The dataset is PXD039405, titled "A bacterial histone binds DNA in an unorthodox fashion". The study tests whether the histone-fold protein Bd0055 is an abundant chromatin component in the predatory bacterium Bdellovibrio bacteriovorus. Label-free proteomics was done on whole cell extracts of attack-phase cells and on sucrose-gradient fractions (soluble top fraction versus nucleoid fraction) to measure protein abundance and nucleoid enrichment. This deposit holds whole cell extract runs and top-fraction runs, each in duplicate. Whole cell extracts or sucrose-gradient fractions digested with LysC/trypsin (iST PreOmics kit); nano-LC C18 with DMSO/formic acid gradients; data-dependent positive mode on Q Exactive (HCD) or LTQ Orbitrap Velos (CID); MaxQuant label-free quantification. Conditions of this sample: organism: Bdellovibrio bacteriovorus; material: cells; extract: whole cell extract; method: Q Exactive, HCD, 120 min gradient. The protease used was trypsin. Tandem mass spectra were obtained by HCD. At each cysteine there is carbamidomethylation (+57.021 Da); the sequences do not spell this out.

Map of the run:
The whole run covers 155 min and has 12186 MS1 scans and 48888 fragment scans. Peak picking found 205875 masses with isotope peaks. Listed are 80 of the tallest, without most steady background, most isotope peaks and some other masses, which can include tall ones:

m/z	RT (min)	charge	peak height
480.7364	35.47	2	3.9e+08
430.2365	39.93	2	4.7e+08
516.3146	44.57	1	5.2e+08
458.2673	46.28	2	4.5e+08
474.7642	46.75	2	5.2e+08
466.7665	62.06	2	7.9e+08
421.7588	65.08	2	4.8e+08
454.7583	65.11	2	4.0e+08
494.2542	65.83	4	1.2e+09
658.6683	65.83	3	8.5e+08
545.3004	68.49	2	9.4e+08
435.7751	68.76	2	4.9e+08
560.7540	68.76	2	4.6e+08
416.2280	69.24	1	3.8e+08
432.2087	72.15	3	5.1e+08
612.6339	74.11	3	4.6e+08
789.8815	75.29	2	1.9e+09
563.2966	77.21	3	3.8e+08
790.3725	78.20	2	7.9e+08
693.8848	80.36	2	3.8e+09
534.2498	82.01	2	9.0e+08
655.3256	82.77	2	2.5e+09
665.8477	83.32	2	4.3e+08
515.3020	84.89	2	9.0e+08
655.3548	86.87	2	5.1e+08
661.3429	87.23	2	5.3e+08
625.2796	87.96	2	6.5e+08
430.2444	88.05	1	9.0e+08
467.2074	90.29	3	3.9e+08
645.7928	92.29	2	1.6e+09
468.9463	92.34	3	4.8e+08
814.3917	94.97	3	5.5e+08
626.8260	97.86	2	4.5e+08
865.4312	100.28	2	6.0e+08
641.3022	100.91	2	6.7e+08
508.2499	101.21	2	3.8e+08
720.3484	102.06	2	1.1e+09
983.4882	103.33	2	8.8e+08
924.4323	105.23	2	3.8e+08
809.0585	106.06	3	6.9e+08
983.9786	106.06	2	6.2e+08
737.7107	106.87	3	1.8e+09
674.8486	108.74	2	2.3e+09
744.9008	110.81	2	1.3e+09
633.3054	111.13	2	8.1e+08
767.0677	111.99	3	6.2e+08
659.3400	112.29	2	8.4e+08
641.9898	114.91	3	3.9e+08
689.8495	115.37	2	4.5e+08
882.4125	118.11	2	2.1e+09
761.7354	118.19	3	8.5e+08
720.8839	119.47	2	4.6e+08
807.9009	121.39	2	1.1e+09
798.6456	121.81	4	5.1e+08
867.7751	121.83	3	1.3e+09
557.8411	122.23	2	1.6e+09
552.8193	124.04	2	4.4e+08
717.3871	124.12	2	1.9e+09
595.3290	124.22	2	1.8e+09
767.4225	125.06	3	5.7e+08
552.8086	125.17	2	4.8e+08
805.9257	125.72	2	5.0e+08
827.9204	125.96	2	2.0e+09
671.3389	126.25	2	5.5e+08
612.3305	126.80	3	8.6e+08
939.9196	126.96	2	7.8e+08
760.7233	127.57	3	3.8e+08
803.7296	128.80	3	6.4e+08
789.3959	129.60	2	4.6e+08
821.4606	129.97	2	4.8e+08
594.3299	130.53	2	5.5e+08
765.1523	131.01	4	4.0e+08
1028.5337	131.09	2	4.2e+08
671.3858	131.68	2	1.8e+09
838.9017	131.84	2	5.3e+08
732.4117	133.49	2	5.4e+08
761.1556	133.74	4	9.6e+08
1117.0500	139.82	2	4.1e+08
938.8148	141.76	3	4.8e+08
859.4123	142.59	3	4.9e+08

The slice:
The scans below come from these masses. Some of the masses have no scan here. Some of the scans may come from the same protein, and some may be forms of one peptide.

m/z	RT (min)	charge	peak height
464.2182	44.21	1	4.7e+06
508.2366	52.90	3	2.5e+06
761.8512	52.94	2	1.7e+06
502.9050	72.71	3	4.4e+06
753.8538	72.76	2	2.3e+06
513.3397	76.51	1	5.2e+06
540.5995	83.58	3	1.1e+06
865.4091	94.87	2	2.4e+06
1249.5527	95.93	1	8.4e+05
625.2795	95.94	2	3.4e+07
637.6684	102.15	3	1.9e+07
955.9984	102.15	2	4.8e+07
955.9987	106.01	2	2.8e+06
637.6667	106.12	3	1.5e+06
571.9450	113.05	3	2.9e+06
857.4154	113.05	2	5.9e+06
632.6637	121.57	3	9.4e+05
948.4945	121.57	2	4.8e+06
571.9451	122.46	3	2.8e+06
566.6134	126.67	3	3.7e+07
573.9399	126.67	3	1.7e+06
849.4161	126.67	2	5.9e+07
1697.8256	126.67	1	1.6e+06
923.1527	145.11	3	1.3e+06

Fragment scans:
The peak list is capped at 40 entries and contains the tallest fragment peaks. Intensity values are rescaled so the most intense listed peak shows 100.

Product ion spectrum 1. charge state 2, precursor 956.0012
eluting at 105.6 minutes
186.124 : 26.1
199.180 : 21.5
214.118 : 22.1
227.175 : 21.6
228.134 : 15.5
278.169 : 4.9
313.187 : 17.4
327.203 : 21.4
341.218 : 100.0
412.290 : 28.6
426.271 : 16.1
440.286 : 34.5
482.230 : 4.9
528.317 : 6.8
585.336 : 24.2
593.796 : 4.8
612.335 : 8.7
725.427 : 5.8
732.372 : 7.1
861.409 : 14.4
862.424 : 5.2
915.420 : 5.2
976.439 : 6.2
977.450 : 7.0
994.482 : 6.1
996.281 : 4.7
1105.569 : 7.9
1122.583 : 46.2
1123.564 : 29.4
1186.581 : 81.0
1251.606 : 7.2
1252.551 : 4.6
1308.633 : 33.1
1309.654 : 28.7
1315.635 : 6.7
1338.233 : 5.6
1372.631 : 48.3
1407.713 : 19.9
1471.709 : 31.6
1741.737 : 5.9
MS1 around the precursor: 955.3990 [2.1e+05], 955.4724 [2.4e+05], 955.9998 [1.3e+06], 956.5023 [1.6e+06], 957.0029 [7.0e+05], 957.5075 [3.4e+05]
Putative peptide: IINVVGEPIDEM(+15.99)GPVNAK, confident, 99%
Ion assignments:
186.124 : 26.1 "internal NV-CO"
199.180 : 21.5 "a2"
214.118 : 22.1 "internal NV"
227.175 : 21.6 "b2"
228.134 : 15.5 "internal IN"
278.169 : 4.9 "?"
313.187 : 17.4 "internal NVV"
327.203 : 21.4 "internal INV"
341.218 : 100.0 "b3"
412.290 : 28.6 "a4"
426.271 : 16.1 "internal INVV"
440.286 : 34.5 "b4"
482.230 : 4.9 "?"
528.317 : 6.8 "y5"
585.336 : 24.2 "y6"
593.796 : 4.8 "y11^2"
612.335 : 8.7 "?"
725.427 : 5.8 "b7"
732.372 : 7.1 "y7"
861.409 : 14.4 "y8"
862.424 : 5.2 "?"
915.420 : 5.2 "?"
976.439 : 6.2 "y9"
977.450 : 7.0 "y9+i"
994.482 : 6.1 "?"
996.281 : 4.7 "?"
1105.569 : 7.9 "?"
1122.583 : 46.2 "y11-CH4SO"
1123.564 : 29.4 "?"
1186.581 : 81.0 "y11"
1251.606 : 7.2 "?"
1252.551 : 4.6 "?"
1308.633 : 33.1 "b12-H2O"
1309.654 : 28.7 "b12-NH3"
1315.635 : 6.7 "y12"
1338.233 : 5.6 "?"
1372.631 : 48.3 "y13"
1407.713 : 19.9 "y14-CH4SO"
1471.709 : 31.6 "y14"
1741.737 : 5.9 "?"

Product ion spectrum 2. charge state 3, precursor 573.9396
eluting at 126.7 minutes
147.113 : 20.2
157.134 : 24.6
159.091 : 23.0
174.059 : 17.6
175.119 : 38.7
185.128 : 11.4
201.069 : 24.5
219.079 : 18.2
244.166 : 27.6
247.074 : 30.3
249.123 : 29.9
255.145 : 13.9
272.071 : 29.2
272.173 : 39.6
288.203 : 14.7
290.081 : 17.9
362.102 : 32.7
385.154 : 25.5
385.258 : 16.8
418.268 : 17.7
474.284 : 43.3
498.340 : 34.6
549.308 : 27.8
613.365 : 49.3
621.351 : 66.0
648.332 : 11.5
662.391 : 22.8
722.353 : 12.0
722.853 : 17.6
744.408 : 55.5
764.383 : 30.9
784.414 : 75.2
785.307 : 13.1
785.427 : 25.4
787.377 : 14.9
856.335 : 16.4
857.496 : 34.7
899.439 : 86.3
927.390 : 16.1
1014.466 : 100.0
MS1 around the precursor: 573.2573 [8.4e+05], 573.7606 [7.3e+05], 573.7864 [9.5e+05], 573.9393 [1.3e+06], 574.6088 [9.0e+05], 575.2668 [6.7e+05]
Putative peptide: FEDQATAAAMLMTGIK and a sodium ion in place of a proton (+21.982 Da), position not fixed by the fragments, possible, 40%
Ion assignments:
147.113 : 20.2 "y1"
157.134 : 24.6 "?"
159.091 : 23.0 "?"
174.059 : 17.6 "?"
175.119 : 38.7 "?"
185.128 : 11.4 "?"
201.069 : 24.5 "?"
219.079 : 18.2 "?"
244.166 : 27.6 "?"
247.074 : 30.3 "?"
249.123 : 29.9 "a2"
255.145 : 13.9 "?"
272.071 : 29.2 "?"
272.173 : 39.6 "?"
288.203 : 14.7 "?"
290.081 : 17.9 "?"
362.102 : 32.7 "?"
385.154 : 25.5 "?"
385.258 : 16.8 "?"
418.268 : 17.7 "y4"
474.284 : 43.3 "?"
498.340 : 34.6 "?"
549.308 : 27.8 "y5"
613.365 : 49.3 "?"
621.351 : 66.0 "?"
648.332 : 11.5 "?"
662.391 : 22.8 "y6"
722.353 : 12.0 "y14^2"
722.853 : 17.6 "y14^2+i"
744.408 : 55.5 "?"
764.383 : 30.9 "?"
784.414 : 75.2 "?"
785.307 : 13.1 "b7"
785.427 : 25.4 "?"
787.377 : 14.9 "?"
856.335 : 16.4 "?"
857.496 : 34.7 "?"
899.439 : 86.3 "?"
927.390 : 16.1 "b9"
1014.466 : 100.0 "?"

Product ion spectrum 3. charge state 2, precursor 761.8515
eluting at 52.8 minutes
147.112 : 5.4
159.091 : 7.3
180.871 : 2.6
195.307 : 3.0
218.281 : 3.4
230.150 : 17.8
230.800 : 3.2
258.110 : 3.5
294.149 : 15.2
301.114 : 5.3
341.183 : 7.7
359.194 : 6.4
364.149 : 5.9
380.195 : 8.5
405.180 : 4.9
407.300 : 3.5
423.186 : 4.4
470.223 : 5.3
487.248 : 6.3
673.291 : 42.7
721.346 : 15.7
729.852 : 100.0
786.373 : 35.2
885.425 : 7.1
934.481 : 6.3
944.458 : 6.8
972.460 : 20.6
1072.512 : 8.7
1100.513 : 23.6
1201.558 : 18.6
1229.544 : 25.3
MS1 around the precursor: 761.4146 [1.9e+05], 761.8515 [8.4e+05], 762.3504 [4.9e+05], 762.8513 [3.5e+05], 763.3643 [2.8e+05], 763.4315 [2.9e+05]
Putative peptide: TREGNDLWQEM(+15.99)K, confident, 99%
Ion assignments:
147.112 : 5.4 "y1"
159.091 : 7.3 "imm(W)"
180.871 : 2.6 "?"
195.307 : 3.0 "?"
218.281 : 3.4 "?"
230.150 : 17.8 "y2-CH4SO"
230.800 : 3.2 "?"
258.110 : 3.5 "internal QE"
294.149 : 15.2 "y2"
301.114 : 5.3 "internal EGN"
341.183 : 7.7 "?"
359.194 : 6.4 "y3-CH4SO"
364.149 : 5.9 "?"
380.195 : 8.5 "?"
405.180 : 4.9 "y3-H2O"
407.300 : 3.5 "?"
423.186 : 4.4 "y3"
470.223 : 5.3 "?"
487.248 : 6.3 "y4-CH4SO"
673.291 : 42.7 "b6"
721.346 : 15.7 "?"
729.852 : 100.0 "precursor-CH4SO^2"
786.373 : 35.2 "b7"
885.425 : 7.1 "?"
934.481 : 6.3 "?"
944.458 : 6.8 "a8"
972.460 : 20.6 "b8"
1072.512 : 8.7 "a9"
1100.513 : 23.6 "b9"
1201.558 : 18.6 "a10"
1229.544 : 25.3 "b10"

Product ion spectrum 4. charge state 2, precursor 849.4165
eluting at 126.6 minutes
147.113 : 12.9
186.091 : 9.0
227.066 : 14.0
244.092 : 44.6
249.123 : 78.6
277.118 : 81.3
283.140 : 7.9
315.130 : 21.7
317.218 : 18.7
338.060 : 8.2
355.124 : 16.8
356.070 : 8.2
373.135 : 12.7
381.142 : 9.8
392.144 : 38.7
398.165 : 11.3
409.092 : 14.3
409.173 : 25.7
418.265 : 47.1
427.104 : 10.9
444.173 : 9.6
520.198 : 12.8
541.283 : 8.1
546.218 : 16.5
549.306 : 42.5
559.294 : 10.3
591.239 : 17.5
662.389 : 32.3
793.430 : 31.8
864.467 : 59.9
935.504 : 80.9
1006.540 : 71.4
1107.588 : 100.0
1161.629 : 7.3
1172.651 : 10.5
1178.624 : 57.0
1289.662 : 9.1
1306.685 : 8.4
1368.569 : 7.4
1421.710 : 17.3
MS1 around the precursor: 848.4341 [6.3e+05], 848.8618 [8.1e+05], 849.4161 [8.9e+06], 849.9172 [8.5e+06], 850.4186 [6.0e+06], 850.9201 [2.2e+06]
Putative peptide: FEDQATAAAMLMTGIK, confident, 99%
Ion assignments:
147.113 : 12.9 "y1"
186.091 : 9.0 "?"
227.066 : 14.0 "?"
244.092 : 44.6 "internal DQ"
249.123 : 78.6 "a2"
277.118 : 81.3 "b2"
283.140 : 7.9 "?"
315.130 : 21.7 "internal DQA"
317.218 : 18.7 "y3"
338.060 : 8.2 "?"
355.124 : 16.8 "internal EDQ-H2O"
356.070 : 8.2 "?"
373.135 : 12.7 "internal EDQ"
381.142 : 9.8 "?"
392.144 : 38.7 "b3"
398.165 : 11.3 "?"
409.092 : 14.3 "?"
409.173 : 25.7 "?"
418.265 : 47.1 "y4"
427.104 : 10.9 "?"
444.173 : 9.6 "internal EDQA"
520.198 : 12.8 "b4"
541.283 : 8.1 "?"
546.218 : 16.5 "?"
549.306 : 42.5 "y5"
559.294 : 10.3 "?"
591.239 : 17.5 "b5"
662.389 : 32.3 "y6"
793.430 : 31.8 "y7"
864.467 : 59.9 "y8"
935.504 : 80.9 "y9"
1006.540 : 71.4 "y10"
1107.588 : 100.0 "y11"
1161.629 : 7.3 "?"
1172.651 : 10.5 "?"
1178.624 : 57.0 "y12"
1289.662 : 9.1 "y13-NH3"
1306.685 : 8.4 "y13"
1368.569 : 7.4 "?"
1421.710 : 17.3 "y14"

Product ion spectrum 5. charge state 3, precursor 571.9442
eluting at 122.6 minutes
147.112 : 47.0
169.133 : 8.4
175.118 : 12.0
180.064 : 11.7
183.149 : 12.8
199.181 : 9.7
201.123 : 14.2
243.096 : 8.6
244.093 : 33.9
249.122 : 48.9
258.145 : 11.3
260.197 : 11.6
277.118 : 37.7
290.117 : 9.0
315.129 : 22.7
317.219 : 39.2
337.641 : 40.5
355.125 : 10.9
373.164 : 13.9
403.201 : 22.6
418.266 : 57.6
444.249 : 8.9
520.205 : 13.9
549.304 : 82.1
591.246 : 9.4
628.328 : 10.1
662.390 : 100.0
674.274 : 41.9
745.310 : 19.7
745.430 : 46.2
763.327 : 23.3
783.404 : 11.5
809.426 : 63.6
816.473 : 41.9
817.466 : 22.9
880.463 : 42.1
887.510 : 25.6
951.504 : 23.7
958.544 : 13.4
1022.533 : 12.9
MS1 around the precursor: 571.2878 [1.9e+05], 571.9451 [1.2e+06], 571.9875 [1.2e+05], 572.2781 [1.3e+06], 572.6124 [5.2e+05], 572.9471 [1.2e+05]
Against scan 4, this peptide measures about 15.99 Da heavier. Recurring here: scan 4's b2, b4, b5, y1, y3, y4, y5 and y6. Moved by the same mass: scan 4's y7 to 809.43, y8 to 880.46, y9 to 951.50, y10 to 1022.53.
Putative peptide: FEDQATAAAM(+15.99)LMTGIK, confident, 99%
Ion assignments:
147.112 : 47.0 "y1"
169.133 : 8.4 "?"
175.118 : 12.0 "?"
180.064 : 11.7 "?"
183.149 : 12.8 "?"
199.181 : 9.7 "?"
201.123 : 14.2 "y4-NH3^2"
243.096 : 8.6 "?"
244.093 : 33.9 "internal DQ"
249.122 : 48.9 "a2"
258.145 : 11.3 "?"
260.197 : 11.6 "y2"
277.118 : 37.7 "b2"
290.117 : 9.0 "internal AAM(+15.99)"
315.129 : 22.7 "internal DQA"
317.219 : 39.2 "y3"
337.641 : 40.5 "?"
355.125 : 10.9 "?"
373.164 : 13.9 "?"
403.201 : 22.6 "internal AAM(+15.99)L"
418.266 : 57.6 "y4"
444.249 : 8.9 "?"
520.205 : 13.9 "b4"
549.304 : 82.1 "y5"
591.246 : 9.4 "b5"
628.328 : 10.1 "?"
662.390 : 100.0 "y6"
674.274 : 41.9 "b6-H2O"
745.310 : 19.7 "b7-H2O"
745.430 : 46.2 "y7-CH4SO"
763.327 : 23.3 "b7"
783.404 : 11.5 "?"
809.426 : 63.6 "y7"
816.473 : 41.9 "?"
817.466 : 22.9 "?"
880.463 : 42.1 "y8"
887.510 : 25.6 "?"
951.504 : 23.7 "y9"
958.544 : 13.4 "y10-CH4SO"
1022.533 : 12.9 "y10"

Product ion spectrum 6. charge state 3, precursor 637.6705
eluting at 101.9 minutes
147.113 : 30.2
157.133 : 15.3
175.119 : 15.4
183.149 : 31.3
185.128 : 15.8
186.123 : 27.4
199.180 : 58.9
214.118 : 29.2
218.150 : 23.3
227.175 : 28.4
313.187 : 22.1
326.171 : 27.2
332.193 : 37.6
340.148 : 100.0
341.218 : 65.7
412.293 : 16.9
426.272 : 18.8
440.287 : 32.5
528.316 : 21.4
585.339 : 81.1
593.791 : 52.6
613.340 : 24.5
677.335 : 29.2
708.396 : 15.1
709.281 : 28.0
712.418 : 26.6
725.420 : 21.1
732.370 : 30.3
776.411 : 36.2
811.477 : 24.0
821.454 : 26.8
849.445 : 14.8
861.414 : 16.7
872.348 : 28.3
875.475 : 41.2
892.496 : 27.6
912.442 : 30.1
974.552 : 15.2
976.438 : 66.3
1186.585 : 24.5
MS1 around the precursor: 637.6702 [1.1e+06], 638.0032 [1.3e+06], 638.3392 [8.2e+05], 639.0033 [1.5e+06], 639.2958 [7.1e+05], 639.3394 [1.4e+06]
Same neutral mass as scan 1, in a different charge state, but 4 min earlier. Recurring here: that scan's b7, y5, y6, y7, y8, y9, y11 and y11^2.
Putative peptide: IINVVGEPIDEM(+15.99)GPVNAK, confident, 99%
Ion assignments:
147.113 : 30.2 "y1"
157.133 : 15.3 "?"
175.119 : 15.4 "?"
183.149 : 31.3 "?"
185.128 : 15.8 "?"
186.123 : 27.4 "internal NV-CO"
199.180 : 58.9 "a2"
214.118 : 29.2 "internal NV"
218.150 : 23.3 "y2"
227.175 : 28.4 "b2"
313.187 : 22.1 "internal NVV"
326.171 : 27.2 "internal PID"
332.193 : 37.6 "y3"
340.148 : 100.0 "?"
341.218 : 65.7 "b3"
412.293 : 16.9 "a4"
426.272 : 18.8 "internal INVV"
440.287 : 32.5 "b4"
528.316 : 21.4 "y5"
585.339 : 81.1 "y6"
593.791 : 52.6 "y11^2"
613.340 : 24.5 "?"
677.335 : 29.2 "?"
708.396 : 15.1 "b7-NH3"
709.281 : 28.0 "?"
712.418 : 26.6 "?"
725.420 : 21.1 "b7"
732.370 : 30.3 "y7"
776.411 : 36.2 "?"
811.477 : 24.0 "?"
821.454 : 26.8 "?"
849.445 : 14.8 "?"
861.414 : 16.7 "y8"
872.348 : 28.3 "?"
875.475 : 41.2 "?"
892.496 : 27.6 "?"
912.442 : 30.1 "y9-CH4SO"
974.552 : 15.2 "?"
976.438 : 66.3 "y9"
1186.585 : 24.5 "y11"

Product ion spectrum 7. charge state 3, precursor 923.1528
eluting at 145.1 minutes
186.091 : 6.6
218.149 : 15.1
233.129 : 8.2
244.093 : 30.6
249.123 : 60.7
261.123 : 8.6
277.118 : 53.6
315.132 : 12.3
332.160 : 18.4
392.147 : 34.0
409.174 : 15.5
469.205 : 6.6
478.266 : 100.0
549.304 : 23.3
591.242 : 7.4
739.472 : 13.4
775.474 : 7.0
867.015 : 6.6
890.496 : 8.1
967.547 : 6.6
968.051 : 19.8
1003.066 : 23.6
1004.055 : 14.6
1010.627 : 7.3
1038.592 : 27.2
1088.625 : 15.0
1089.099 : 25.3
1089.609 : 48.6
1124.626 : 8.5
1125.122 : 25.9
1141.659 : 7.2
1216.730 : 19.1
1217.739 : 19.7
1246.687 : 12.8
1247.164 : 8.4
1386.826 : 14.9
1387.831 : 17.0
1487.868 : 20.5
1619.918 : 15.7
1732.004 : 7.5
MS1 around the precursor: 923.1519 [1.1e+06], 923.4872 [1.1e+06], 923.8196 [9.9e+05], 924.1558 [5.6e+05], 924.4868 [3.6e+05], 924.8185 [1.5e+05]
Compared with scan 4, this peptide measures about 1069.62 Da heavier. Shared peaks include scan 4's b2, b3 and b5. Moved by the same mass: scan 4's y1 to 1216.73 (y11 here), y3 to 1386.83 (y13 here), y4 to 1487.87 (y14 here), y6 to 1732.00 (y16 here).
Putative peptide: FEDQATAAAMLMTGIKVVDLLAPYAK, confident, 99%
Ion assignments:
186.091 : 6.6 "?"
218.149 : 15.1 "y2"
233.129 : 8.2 "internal PY-CO"
244.093 : 30.6 "internal DQ"
249.123 : 60.7 "a2"
261.123 : 8.6 "internal PY"
277.118 : 53.6 "b2"
315.132 : 12.3 "internal DQA"
332.160 : 18.4 "internal APY"
392.147 : 34.0 "b3"
409.174 : 15.5 "?"
469.205 : 6.6 "?"
478.266 : 100.0 "y4"
549.304 : 23.3 "y5"
591.242 : 7.4 "b5"
739.472 : 13.4 "?"
775.474 : 7.0 "y7"
867.015 : 6.6 "?"
890.496 : 8.1 "y8"
967.547 : 6.6 "y18^2"
968.051 : 19.8 "?"
1003.066 : 23.6 "y19^2"
1004.055 : 14.6 "?"
1010.627 : 7.3 "?"
1038.592 : 27.2 "y20^2"
1088.625 : 15.0 "y10"
1089.099 : 25.3 "y21^2"
1089.609 : 48.6 "y21^2+i"
1124.626 : 8.5 "y22^2"
1125.122 : 25.9 "?"
1141.659 : 7.2 "?"
1216.730 : 19.1 "y11"
1217.739 : 19.7 "y11+i"
1246.687 : 12.8 "?"
1247.164 : 8.4 "?"
1386.826 : 14.9 "y13"
1387.831 : 17.0 "y13+i"
1487.868 : 20.5 "y14"
1619.918 : 15.7 "?"
1732.004 : 7.5 "y16"

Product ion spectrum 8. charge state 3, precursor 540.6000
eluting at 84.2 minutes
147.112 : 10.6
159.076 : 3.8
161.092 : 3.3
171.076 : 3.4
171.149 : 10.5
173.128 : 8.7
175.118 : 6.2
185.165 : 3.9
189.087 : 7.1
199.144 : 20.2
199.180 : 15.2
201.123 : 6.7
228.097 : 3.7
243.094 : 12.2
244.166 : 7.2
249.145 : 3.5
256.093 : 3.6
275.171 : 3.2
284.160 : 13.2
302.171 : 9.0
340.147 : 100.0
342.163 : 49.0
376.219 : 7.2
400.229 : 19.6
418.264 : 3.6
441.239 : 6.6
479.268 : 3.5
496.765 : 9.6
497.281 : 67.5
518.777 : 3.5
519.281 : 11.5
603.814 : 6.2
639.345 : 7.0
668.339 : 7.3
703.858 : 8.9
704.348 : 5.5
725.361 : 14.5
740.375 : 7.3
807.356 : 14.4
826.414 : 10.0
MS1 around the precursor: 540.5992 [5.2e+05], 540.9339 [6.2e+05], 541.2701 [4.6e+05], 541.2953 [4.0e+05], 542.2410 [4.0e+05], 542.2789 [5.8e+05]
Putative peptide: TSLVFGQM(+15.99)NEPPGAR, probable, 90%
Ion assignments:
147.112 : 10.6 "?"
159.076 : 3.8 "?"
161.092 : 3.3 "a2"
171.076 : 3.4 "b2-H2O"
171.149 : 10.5 "?"
173.128 : 8.7 "?"
175.118 : 6.2 "y1"
185.165 : 3.9 "?"
189.087 : 7.1 "b2"
199.144 : 20.2 "?"
199.180 : 15.2 "?"
201.123 : 6.7 "?"
228.097 : 3.7 "?"
243.094 : 12.2 "?"
244.166 : 7.2 "?"
249.145 : 3.5 "y5^2"
256.093 : 3.6 "?"
275.171 : 3.2 "?"
284.160 : 13.2 "b3-H2O"
302.171 : 9.0 "b3"
340.147 : 100.0 "?"
342.163 : 49.0 "?"
376.219 : 7.2 "?"
400.229 : 19.6 "y4"
418.264 : 3.6 "?"
441.239 : 6.6 "?"
479.268 : 3.5 "?"
496.765 : 9.6 "?"
497.281 : 67.5 "y5"
518.777 : 3.5 "?"
519.281 : 11.5 "?"
603.814 : 6.2 "?"
639.345 : 7.0 "?"
668.339 : 7.3 "?"
703.858 : 8.9 "?"
704.348 : 5.5 "?"
725.361 : 14.5 "?"
740.375 : 7.3 "y7"
807.356 : 14.4 "?"
826.414 : 10.0 "?"

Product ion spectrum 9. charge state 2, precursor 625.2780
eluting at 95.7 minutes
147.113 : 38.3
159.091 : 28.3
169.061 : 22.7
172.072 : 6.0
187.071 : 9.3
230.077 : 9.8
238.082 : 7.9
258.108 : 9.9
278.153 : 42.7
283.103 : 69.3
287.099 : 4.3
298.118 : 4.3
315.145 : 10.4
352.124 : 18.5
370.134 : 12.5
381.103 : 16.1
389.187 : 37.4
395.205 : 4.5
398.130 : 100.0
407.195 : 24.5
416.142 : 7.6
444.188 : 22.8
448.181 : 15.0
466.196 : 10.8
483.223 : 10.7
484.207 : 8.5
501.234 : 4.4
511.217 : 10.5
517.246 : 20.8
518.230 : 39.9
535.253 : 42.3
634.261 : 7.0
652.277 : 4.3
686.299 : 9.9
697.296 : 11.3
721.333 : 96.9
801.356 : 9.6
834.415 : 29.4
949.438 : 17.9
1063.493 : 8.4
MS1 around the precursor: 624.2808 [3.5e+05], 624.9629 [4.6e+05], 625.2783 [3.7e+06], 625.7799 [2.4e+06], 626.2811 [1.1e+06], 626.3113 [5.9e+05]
Putative peptide: EGNDLWQEMK, confident, 99%
Ion assignments:
147.113 : 38.3 "y1"
159.091 : 28.3 "imm(W)"
169.061 : 22.7 "b2-H2O"
172.072 : 6.0 "internal GN"
187.071 : 9.3 "b2"
230.077 : 9.8 "internal ND"
238.082 : 7.9 "?"
258.108 : 9.9 "internal QE"
278.153 : 42.7 "y2"
283.103 : 69.3 "b3-H2O"
287.099 : 4.3 "internal GND"
298.118 : 4.3 "?"
315.145 : 10.4 "internal WQ"
352.124 : 18.5 "?"
370.134 : 12.5 "?"
381.103 : 16.1 "?"
389.187 : 37.4 "y3-H2O"
395.205 : 4.5 "?"
398.130 : 100.0 "b4-H2O"
407.195 : 24.5 "y3"
416.142 : 7.6 "b4"
444.188 : 22.8 "internal WQE"
448.181 : 15.0 "?"
466.196 : 10.8 "?"
483.223 : 10.7 "?"
484.207 : 8.5 "?"
501.234 : 4.4 "?"
511.217 : 10.5 "b5-H2O"
517.246 : 20.8 "y4-H2O"
518.230 : 39.9 "y4-NH3"
535.253 : 42.3 "y4"
634.261 : 7.0 "?"
652.277 : 4.3 "?"
686.299 : 9.9 "?"
697.296 : 11.3 "b6-H2O"
721.333 : 96.9 "y5"
801.356 : 9.6 "?"
834.415 : 29.4 "y6"
949.438 : 17.9 "y7"
1063.493 : 8.4 "y8"

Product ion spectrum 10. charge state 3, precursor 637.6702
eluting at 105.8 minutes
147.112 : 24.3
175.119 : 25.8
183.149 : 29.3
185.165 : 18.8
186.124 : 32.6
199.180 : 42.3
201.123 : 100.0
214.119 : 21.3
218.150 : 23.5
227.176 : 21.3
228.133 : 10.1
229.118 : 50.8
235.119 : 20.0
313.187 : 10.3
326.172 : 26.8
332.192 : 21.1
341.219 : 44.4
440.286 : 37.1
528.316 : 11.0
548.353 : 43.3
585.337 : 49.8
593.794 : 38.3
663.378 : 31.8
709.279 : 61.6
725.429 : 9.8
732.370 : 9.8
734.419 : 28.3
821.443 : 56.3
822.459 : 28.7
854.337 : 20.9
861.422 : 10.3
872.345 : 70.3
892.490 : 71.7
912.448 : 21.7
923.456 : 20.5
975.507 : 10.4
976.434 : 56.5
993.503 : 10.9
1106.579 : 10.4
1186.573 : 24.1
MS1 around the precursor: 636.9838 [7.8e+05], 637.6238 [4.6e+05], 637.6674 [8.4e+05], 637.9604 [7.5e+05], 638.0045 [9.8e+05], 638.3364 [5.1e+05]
Same precursor as scan 6, but 4 min later. The peaks in common include scan 6's y3, y5, y6, y7, y8, y9, y11 and y11^2.
Putative peptide: IINVVGEPIDEM(+15.99)GPVNAK, confident, 99%
Ion assignments:
147.112 : 24.3 "y1"
175.119 : 25.8 "?"
183.149 : 29.3 "?"
185.165 : 18.8 "?"
186.124 : 32.6 "internal NV-CO"
199.180 : 42.3 "a2"
201.123 : 100.0 "y2-NH3"
214.119 : 21.3 "internal NV"
218.150 : 23.5 "y2"
227.176 : 21.3 "b2"
228.133 : 10.1 "internal IN"
229.118 : 50.8 "internal ID"
235.119 : 20.0 "?"
313.187 : 10.3 "internal NVV"
326.172 : 26.8 "internal PID"
332.192 : 21.1 "y3"
341.219 : 44.4 "b3"
440.286 : 37.1 "b4"
528.316 : 11.0 "y5"
548.353 : 43.3 "?"
585.337 : 49.8 "y6"
593.794 : 38.3 "y11^2"
663.378 : 31.8 "?"
709.279 : 61.6 "?"
725.429 : 9.8 "b7"
732.370 : 9.8 "y7"
734.419 : 28.3 "?"
821.443 : 56.3 "?"
822.459 : 28.7 "b8"
854.337 : 20.9 "?"
861.422 : 10.3 "y8"
872.345 : 70.3 "?"
892.490 : 71.7 "?"
912.448 : 21.7 "?"
923.456 : 20.5 "?"
975.507 : 10.4 "?"
976.434 : 56.5 "y9"
993.503 : 10.9 "?"
1106.579 : 10.4 "?"
1186.573 : 24.1 "y11"
Likely also present: HPETDEYM(+15.99)ASADLFLR (3+, m/z 637.63): 175.12 [y1]; 235.12 [b2]; 548.35 [y4]; 663.38 [y5]; 709.28 [b6]; 734.42 [y6]; 872.35 [b7]; 892.49 [y8]

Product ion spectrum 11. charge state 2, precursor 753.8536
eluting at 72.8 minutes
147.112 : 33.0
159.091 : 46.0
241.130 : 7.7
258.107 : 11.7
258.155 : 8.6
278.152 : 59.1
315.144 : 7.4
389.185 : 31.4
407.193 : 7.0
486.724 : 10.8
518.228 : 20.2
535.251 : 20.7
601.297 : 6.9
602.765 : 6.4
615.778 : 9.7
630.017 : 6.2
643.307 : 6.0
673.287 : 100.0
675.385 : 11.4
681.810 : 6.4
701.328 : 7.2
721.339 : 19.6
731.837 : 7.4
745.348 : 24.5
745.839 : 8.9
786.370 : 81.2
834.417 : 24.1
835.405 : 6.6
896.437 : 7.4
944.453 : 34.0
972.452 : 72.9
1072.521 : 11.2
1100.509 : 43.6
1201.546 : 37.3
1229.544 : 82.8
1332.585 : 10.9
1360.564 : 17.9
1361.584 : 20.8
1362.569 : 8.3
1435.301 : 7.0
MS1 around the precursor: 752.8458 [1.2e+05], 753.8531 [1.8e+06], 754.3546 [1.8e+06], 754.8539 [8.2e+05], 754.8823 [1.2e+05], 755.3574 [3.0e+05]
Relative to scan 3, this peptide measures about 16.00 Da lighter. The peaks in common include that scan's b6, b7, b8, b9, b10 and y1. Moved by the same mass: scan 3's y2 to 278.15, y3 to 407.19.
Putative peptide: TREGNDLWQEMK, confident, 99%
Ion assignments:
147.112 : 33.0 "y1"
159.091 : 46.0 "imm(W)"
241.130 : 7.7 "b2-NH3"
258.107 : 11.7 "internal QE"
258.155 : 8.6 "b2"
278.152 : 59.1 "y2"
315.144 : 7.4 "internal WQ"
389.185 : 31.4 "y3-H2O"
407.193 : 7.0 "y3"
486.724 : 10.8 "b8^2"
518.228 : 20.2 "y4-NH3"
535.251 : 20.7 "y4"
601.297 : 6.9 "?"
602.765 : 6.4 "?"
615.778 : 9.7 "?"
630.017 : 6.2 "?"
643.307 : 6.0 "?"
673.287 : 100.0 "b6"
675.385 : 11.4 "?"
681.810 : 6.4 "?"
701.328 : 7.2 "?"
721.339 : 19.6 "y5"
731.837 : 7.4 "?"
745.348 : 24.5 "precursor-NH3^2"
745.839 : 8.9 "?"
786.370 : 81.2 "b7"
834.417 : 24.1 "y6"
835.405 : 6.6 "?"
896.437 : 7.4 "?"
944.453 : 34.0 "a8"
972.452 : 72.9 "b8"
1072.521 : 11.2 "?"
1100.509 : 43.6 "b9"
1201.546 : 37.3 "?"
1229.544 : 82.8 "b10"
1332.585 : 10.9 "?"
1360.564 : 17.9 "?"
1361.584 : 20.8 "?"
1362.569 : 8.3 "?"
1435.301 : 7.0 "?"

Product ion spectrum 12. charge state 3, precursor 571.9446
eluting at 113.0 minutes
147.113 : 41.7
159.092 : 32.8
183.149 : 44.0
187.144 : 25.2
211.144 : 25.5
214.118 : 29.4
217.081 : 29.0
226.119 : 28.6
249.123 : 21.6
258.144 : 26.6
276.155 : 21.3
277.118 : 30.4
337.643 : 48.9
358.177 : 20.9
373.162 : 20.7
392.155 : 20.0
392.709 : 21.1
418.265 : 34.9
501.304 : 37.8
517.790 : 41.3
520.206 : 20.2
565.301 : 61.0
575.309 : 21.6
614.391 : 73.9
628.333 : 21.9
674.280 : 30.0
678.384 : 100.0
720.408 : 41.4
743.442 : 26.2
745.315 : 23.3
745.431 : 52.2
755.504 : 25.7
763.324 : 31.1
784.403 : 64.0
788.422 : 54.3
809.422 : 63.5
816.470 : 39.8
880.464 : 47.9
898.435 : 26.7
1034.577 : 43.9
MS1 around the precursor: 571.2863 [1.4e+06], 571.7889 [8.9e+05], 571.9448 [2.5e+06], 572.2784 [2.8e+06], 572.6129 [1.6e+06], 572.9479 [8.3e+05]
The same precursor as scan 5, but 10 min earlier. A modification may sit on another residue here, which would move the fragments between the two sites. Shared peaks include that scan's b2, b4, b7, y1, y4, y7 and y8.
Putative peptide: FEDQATAAAMLM(+15.99)TGIK, confident, 99%
Ion assignments:
147.113 : 41.7 "y1"
159.092 : 32.8 "?"
183.149 : 44.0 "?"
187.144 : 25.2 "?"
211.144 : 25.5 "?"
214.118 : 29.4 "internal AAA"
217.081 : 29.0 "?"
226.119 : 28.6 "?"
249.123 : 21.6 "a2"
258.144 : 26.6 "?"
276.155 : 21.3 "?"
277.118 : 30.4 "b2"
337.643 : 48.9 "?"
358.177 : 20.9 "?"
373.162 : 20.7 "?"
392.155 : 20.0 "?"
392.709 : 21.1 "?"
418.265 : 34.9 "y4"
501.304 : 37.8 "y5-CH4SO"
517.790 : 41.3 "?"
520.206 : 20.2 "b4"
565.301 : 61.0 "y5"
575.309 : 21.6 "?"
614.391 : 73.9 "y6-CH4SO"
628.333 : 21.9 "?"
674.280 : 30.0 "b6-H2O"
678.384 : 100.0 "y6"
720.408 : 41.4 "?"
743.442 : 26.2 "?"
745.315 : 23.3 "b7-H2O"
745.431 : 52.2 "y7-CH4SO"
755.504 : 25.7 "?"
763.324 : 31.1 "b7"
784.403 : 64.0 "?"
788.422 : 54.3 "?"
809.422 : 63.5 "y7"
816.470 : 39.8 "?"
880.464 : 47.9 "y8"
898.435 : 26.7 "?"
1034.577 : 43.9 "?"

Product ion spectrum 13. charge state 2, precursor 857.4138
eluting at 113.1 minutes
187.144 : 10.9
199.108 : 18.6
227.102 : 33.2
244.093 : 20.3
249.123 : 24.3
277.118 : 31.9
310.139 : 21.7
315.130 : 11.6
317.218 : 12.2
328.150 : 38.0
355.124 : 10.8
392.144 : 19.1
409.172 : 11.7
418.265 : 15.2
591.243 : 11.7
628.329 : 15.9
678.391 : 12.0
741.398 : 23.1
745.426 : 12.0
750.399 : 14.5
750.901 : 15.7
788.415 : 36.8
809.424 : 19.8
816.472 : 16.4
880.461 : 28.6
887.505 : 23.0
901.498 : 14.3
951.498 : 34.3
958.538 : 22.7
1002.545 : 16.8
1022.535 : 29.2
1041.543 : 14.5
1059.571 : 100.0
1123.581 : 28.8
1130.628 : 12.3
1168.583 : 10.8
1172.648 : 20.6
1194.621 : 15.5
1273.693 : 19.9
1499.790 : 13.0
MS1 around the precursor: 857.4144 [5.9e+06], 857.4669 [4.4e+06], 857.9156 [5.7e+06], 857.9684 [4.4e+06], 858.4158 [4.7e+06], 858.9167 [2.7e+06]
Same neutral mass as scan 12, at another charge and at about the same time. The peaks in common include that scan's b2, y4, y6, y7 and y8.
Putative peptide: FEDQATAAAMLM(+15.99)TGIK, probable, 90%; FEDQATAAAM(+15.99)LMTGIK, unlikely, 10%
Same sequence; the site is what is uncertain.
Ion assignments, assuming the first:
187.144 : 10.9 "?"
199.108 : 18.6 "?"
227.102 : 33.2 "?"
244.093 : 20.3 "?"
249.123 : 24.3 "a2"
277.118 : 31.9 "b2"
310.139 : 21.7 "?"
315.130 : 11.6 "internal DQA"
317.218 : 12.2 "y3"
328.150 : 38.0 "?"
355.124 : 10.8 "?"
392.144 : 19.1 "b3"
409.172 : 11.7 "?"
418.265 : 15.2 "y4"
591.243 : 11.7 "b5"
628.329 : 15.9 "?"
678.391 : 12.0 "y6"
741.398 : 23.1 "?"
745.426 : 12.0 "y7-CH4SO"
750.399 : 14.5 "?"
750.901 : 15.7 "?"
788.415 : 36.8 "?"
809.424 : 19.8 "y7"
816.472 : 16.4 "?"
880.461 : 28.6 "y8"
887.505 : 23.0 "y9-CH4SO"
901.498 : 14.3 "?"
951.498 : 34.3 "y9"
958.538 : 22.7 "y10-CH4SO"
1002.545 : 16.8 "?"
1022.535 : 29.2 "y10"
1041.543 : 14.5 "?"
1059.571 : 100.0 "?"
1123.581 : 28.8 "y11"
1130.628 : 12.3 "y12-CH4SO"
1168.583 : 10.8 "?"
1172.648 : 20.6 "?"
1194.621 : 15.5 "y12"
1273.693 : 19.9 "?"
1499.790 : 13.0 "?"
Likely also present: LTPETIGTLGGVEEAVK (2+, m/z 857.47): 788.42 [y8]; 901.50 [y9]; 1002.55 [y10]; 1059.57 [y11]; 1172.65 [y12]; 1273.69 [y13]; 1499.79 [y15]

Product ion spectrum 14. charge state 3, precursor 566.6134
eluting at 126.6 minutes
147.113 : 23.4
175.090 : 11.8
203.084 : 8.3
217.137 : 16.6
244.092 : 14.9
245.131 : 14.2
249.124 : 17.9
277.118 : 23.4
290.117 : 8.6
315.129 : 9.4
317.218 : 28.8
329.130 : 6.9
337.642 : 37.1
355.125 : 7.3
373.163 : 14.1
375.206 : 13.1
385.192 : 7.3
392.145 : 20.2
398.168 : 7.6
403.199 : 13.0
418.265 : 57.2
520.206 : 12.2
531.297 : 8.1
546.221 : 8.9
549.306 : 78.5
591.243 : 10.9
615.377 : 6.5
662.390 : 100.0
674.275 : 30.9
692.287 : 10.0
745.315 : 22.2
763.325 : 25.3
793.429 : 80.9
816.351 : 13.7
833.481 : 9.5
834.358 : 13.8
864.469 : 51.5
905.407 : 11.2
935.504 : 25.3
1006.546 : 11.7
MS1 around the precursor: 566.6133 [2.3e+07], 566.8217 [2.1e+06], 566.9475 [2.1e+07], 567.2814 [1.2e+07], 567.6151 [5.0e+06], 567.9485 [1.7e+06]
The same neutral mass as scan 4, in a different charge state and at about the same time. The peaks in common include that scan's y3, y4, y5, y6, y7, y8, y9 and y10.
Putative peptide: FEDQATAAAMLMTGIK, confident, 99%
Ion assignments:
147.113 : 23.4 "y1"
175.090 : 11.8 "internal AM-CO"
203.084 : 8.3 "internal AM"
217.137 : 16.6 "internal ML-CO"
244.092 : 14.9 "internal DQ"
245.131 : 14.2 "internal ML"
249.124 : 17.9 "a2"
277.118 : 23.4 "b2"
290.117 : 8.6 "internal MTG"
315.129 : 9.4 "internal DQA"
317.218 : 28.8 "y3"
329.130 : 6.9 "?"
337.642 : 37.1 "?"
355.125 : 7.3 "?"
373.163 : 14.1 "?"
375.206 : 13.1 "?"
385.192 : 7.3 "?"
392.145 : 20.2 "b3"
398.168 : 7.6 "?"
403.199 : 13.0 "internal LMTG"
418.265 : 57.2 "y4"
520.206 : 12.2 "b4"
531.297 : 8.1 "y5-H2O"
546.221 : 8.9 "?"
549.306 : 78.5 "y5"
591.243 : 10.9 "b5"
615.377 : 6.5 "?"
662.390 : 100.0 "y6"
674.275 : 30.9 "b6-H2O"
692.287 : 10.0 "b6"
745.315 : 22.2 "b7-H2O"
763.325 : 25.3 "b7"
793.429 : 80.9 "y7"
816.351 : 13.7 "b8-H2O"
833.481 : 9.5 "?"
834.358 : 13.8 "b8"
864.469 : 51.5 "y8"
905.407 : 11.2 "b9"
935.504 : 25.3 "y9"
1006.546 : 11.7 "y10"

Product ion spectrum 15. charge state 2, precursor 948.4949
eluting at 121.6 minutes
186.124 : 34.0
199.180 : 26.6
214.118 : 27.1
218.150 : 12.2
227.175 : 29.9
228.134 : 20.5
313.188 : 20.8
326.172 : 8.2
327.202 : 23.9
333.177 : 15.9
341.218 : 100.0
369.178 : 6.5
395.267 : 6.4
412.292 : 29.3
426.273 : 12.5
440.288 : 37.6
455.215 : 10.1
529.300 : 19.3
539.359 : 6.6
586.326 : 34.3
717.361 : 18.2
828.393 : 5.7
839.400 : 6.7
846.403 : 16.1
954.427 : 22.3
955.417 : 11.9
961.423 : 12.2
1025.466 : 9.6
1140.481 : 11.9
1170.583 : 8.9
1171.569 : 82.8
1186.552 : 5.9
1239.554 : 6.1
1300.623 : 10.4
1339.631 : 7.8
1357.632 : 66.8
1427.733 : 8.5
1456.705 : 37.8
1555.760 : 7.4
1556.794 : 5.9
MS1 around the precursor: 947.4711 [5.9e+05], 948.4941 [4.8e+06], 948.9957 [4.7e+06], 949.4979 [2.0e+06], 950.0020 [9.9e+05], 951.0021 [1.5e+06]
Relative to scan 1, this peptide measures about 15.01 Da lighter. Shared peaks include that scan's b2, b3 and b4. Moved by the same mass: scan 1's y7 to 717.36, y8 to 846.40, y9 to 961.42, y11 to 1171.57, y12 to 1300.62.
Putative peptide: IINVVGEPIDEMGPVN(+0.98)AK, confident, 99%
Ion assignments:
186.124 : 34.0 "internal NV-CO"
199.180 : 26.6 "a2"
214.118 : 27.1 "internal NV"
218.150 : 12.2 "y2"
227.175 : 29.9 "b2"
228.134 : 20.5 "internal IN"
313.188 : 20.8 "internal NVV"
326.172 : 8.2 "internal PID"
327.202 : 23.9 "internal INV"
333.177 : 15.9 "y3"
341.218 : 100.0 "b3"
369.178 : 6.5 "internal GPVN(+0.98)"
395.267 : 6.4 "?"
412.292 : 29.3 "a4"
426.273 : 12.5 "internal INVV"
440.288 : 37.6 "b4"
455.215 : 10.1 "internal EPID"
529.300 : 19.3 "y5"
539.359 : 6.6 "b5"
586.326 : 34.3 "y6"
717.361 : 18.2 "y7"
828.393 : 5.7 "y8-H2O"
839.400 : 6.7 "?"
846.403 : 16.1 "y8"
954.427 : 22.3 "?"
955.417 : 11.9 "?"
961.423 : 12.2 "y9"
1025.466 : 9.6 "?"
1140.481 : 11.9 "?"
1170.583 : 8.9 "?"
1171.569 : 82.8 "y11"
1186.552 : 5.9 "?"
1239.554 : 6.1 "?"
1300.623 : 10.4 "y12"
1339.631 : 7.8 "y13-H2O"
1357.632 : 66.8 "y13"
1427.733 : 8.5 "?"
1456.705 : 37.8 "y14"
1555.760 : 7.4 "y15"
1556.794 : 5.9 "?"

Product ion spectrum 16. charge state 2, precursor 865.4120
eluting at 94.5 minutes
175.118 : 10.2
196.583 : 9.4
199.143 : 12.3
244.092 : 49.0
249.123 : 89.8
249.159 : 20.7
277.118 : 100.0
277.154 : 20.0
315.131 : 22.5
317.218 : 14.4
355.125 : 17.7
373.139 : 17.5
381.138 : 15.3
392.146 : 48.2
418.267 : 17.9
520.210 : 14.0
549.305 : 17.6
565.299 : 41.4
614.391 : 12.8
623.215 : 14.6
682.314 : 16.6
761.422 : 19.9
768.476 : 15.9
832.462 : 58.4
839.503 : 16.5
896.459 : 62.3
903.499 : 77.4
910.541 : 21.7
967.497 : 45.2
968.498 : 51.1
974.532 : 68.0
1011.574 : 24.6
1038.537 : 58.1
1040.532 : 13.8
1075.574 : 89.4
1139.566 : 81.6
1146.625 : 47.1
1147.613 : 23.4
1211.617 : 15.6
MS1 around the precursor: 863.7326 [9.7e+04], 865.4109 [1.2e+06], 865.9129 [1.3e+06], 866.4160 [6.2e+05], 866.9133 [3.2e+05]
Compared with scan 13, this peptide measures about 16.00 Da heavier. Shared peaks include scan 13's b2, b3, y3 and y4. Moved by the same mass: scan 13's y8 to 896.46, y9 to 967.50, y10 to 1038.54, y11 to 1139.57.
Putative peptide: FEDQATAAAM(+15.99)LM(+15.99)TGIK, confident, 99%
Ion assignments:
175.118 : 10.2 "?"
196.583 : 9.4 "?"
199.143 : 12.3 "?"
244.092 : 49.0 "internal DQ"
249.123 : 89.8 "a2"
249.159 : 20.7 "?"
277.118 : 100.0 "b2"
277.154 : 20.0 "?"
315.131 : 22.5 "internal DQA"
317.218 : 14.4 "y3"
355.125 : 17.7 "internal EDQ-H2O"
373.139 : 17.5 "internal EDQ"
381.138 : 15.3 "?"
392.146 : 48.2 "b3"
418.267 : 17.9 "y4"
520.210 : 14.0 "b4"
549.305 : 17.6 "?"
565.299 : 41.4 "y5"
614.391 : 12.8 "y6-CH4SO"
623.215 : 14.6 "?"
682.314 : 16.6 "?"
761.422 : 19.9 "y7-CH4SO"
768.476 : 15.9 "?"
832.462 : 58.4 "y8-CH4SO"
839.503 : 16.5 "?"
896.459 : 62.3 "y8"
903.499 : 77.4 "y9-CH4SO"
910.541 : 21.7 "?"
967.497 : 45.2 "y9"
968.498 : 51.1 "y9+i"
974.532 : 68.0 "y10-CH4SO"
1011.574 : 24.6 "?"
1038.537 : 58.1 "y10"
1040.532 : 13.8 "?"
1075.574 : 89.4 "?"
1139.566 : 81.6 "y11"
1146.625 : 47.1 "y12-CH4SO"
1147.613 : 23.4 "?"
1211.617 : 15.6 "?"

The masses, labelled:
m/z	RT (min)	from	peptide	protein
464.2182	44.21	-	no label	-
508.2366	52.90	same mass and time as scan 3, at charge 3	TREGNDLWQEM(+15.99)K	atpD
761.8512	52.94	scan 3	TREGNDLWQEM(+15.99)K	atpD
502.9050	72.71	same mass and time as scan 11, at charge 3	TREGNDLWQEMK	atpD
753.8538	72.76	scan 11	TREGNDLWQEMK	atpD
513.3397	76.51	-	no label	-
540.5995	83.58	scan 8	TSLVFGQM(+15.99)NEPPGAR	atpD
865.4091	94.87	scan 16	FEDQATAAAM(+15.99)LM(+15.99)TGIK	atpD
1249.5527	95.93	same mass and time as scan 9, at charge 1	EGNDLWQEMK	atpD
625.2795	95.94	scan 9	EGNDLWQEMK	atpD
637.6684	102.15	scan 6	IINVVGEPIDEM(+15.99)GPVNAK	atpD
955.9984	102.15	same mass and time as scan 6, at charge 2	IINVVGEPIDEM(+15.99)GPVNAK	atpD
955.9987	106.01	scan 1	IINVVGEPIDEM(+15.99)GPVNAK	atpD
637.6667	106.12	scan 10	IINVVGEPIDEM(+15.99)GPVNAK	atpD
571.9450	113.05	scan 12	FEDQATAAAMLM(+15.99)TGIK	atpD
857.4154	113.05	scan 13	FEDQATAAAMLM(+15.99)TGIK (site uncertain)	atpD
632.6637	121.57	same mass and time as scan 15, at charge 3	IINVVGEPIDEMGPVN(+0.98)AK	atpD
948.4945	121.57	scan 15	IINVVGEPIDEMGPVN(+0.98)AK	atpD
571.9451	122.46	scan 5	FEDQATAAAM(+15.99)LMTGIK	atpD
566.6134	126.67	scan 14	FEDQATAAAMLMTGIK	atpD
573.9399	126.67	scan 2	FEDQATAAAMLMTGIK, carrying a sodium ion in place of a proton (+21.982 Da) at an undetermined site (only a guess)	atpD, if the peptide is right
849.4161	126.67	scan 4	FEDQATAAAMLMTGIK	atpD
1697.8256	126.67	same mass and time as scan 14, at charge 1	FEDQATAAAMLMTGIK	atpD
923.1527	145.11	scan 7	FEDQATAAAMLMTGIKVVDLLAPYAK	atpD

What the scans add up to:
- Scans 1, 3, 4, 5, 6, 7, 8, 9, 10, 11, 12, 13, 14, 15 and 16: 6 peptides of ATP synthase subunit beta (atpD, Q6MGM7). These scans cover residues 93-110, 122-147, 189-200 and 208-222 of its 468 residues. Scan 2 may belong here too.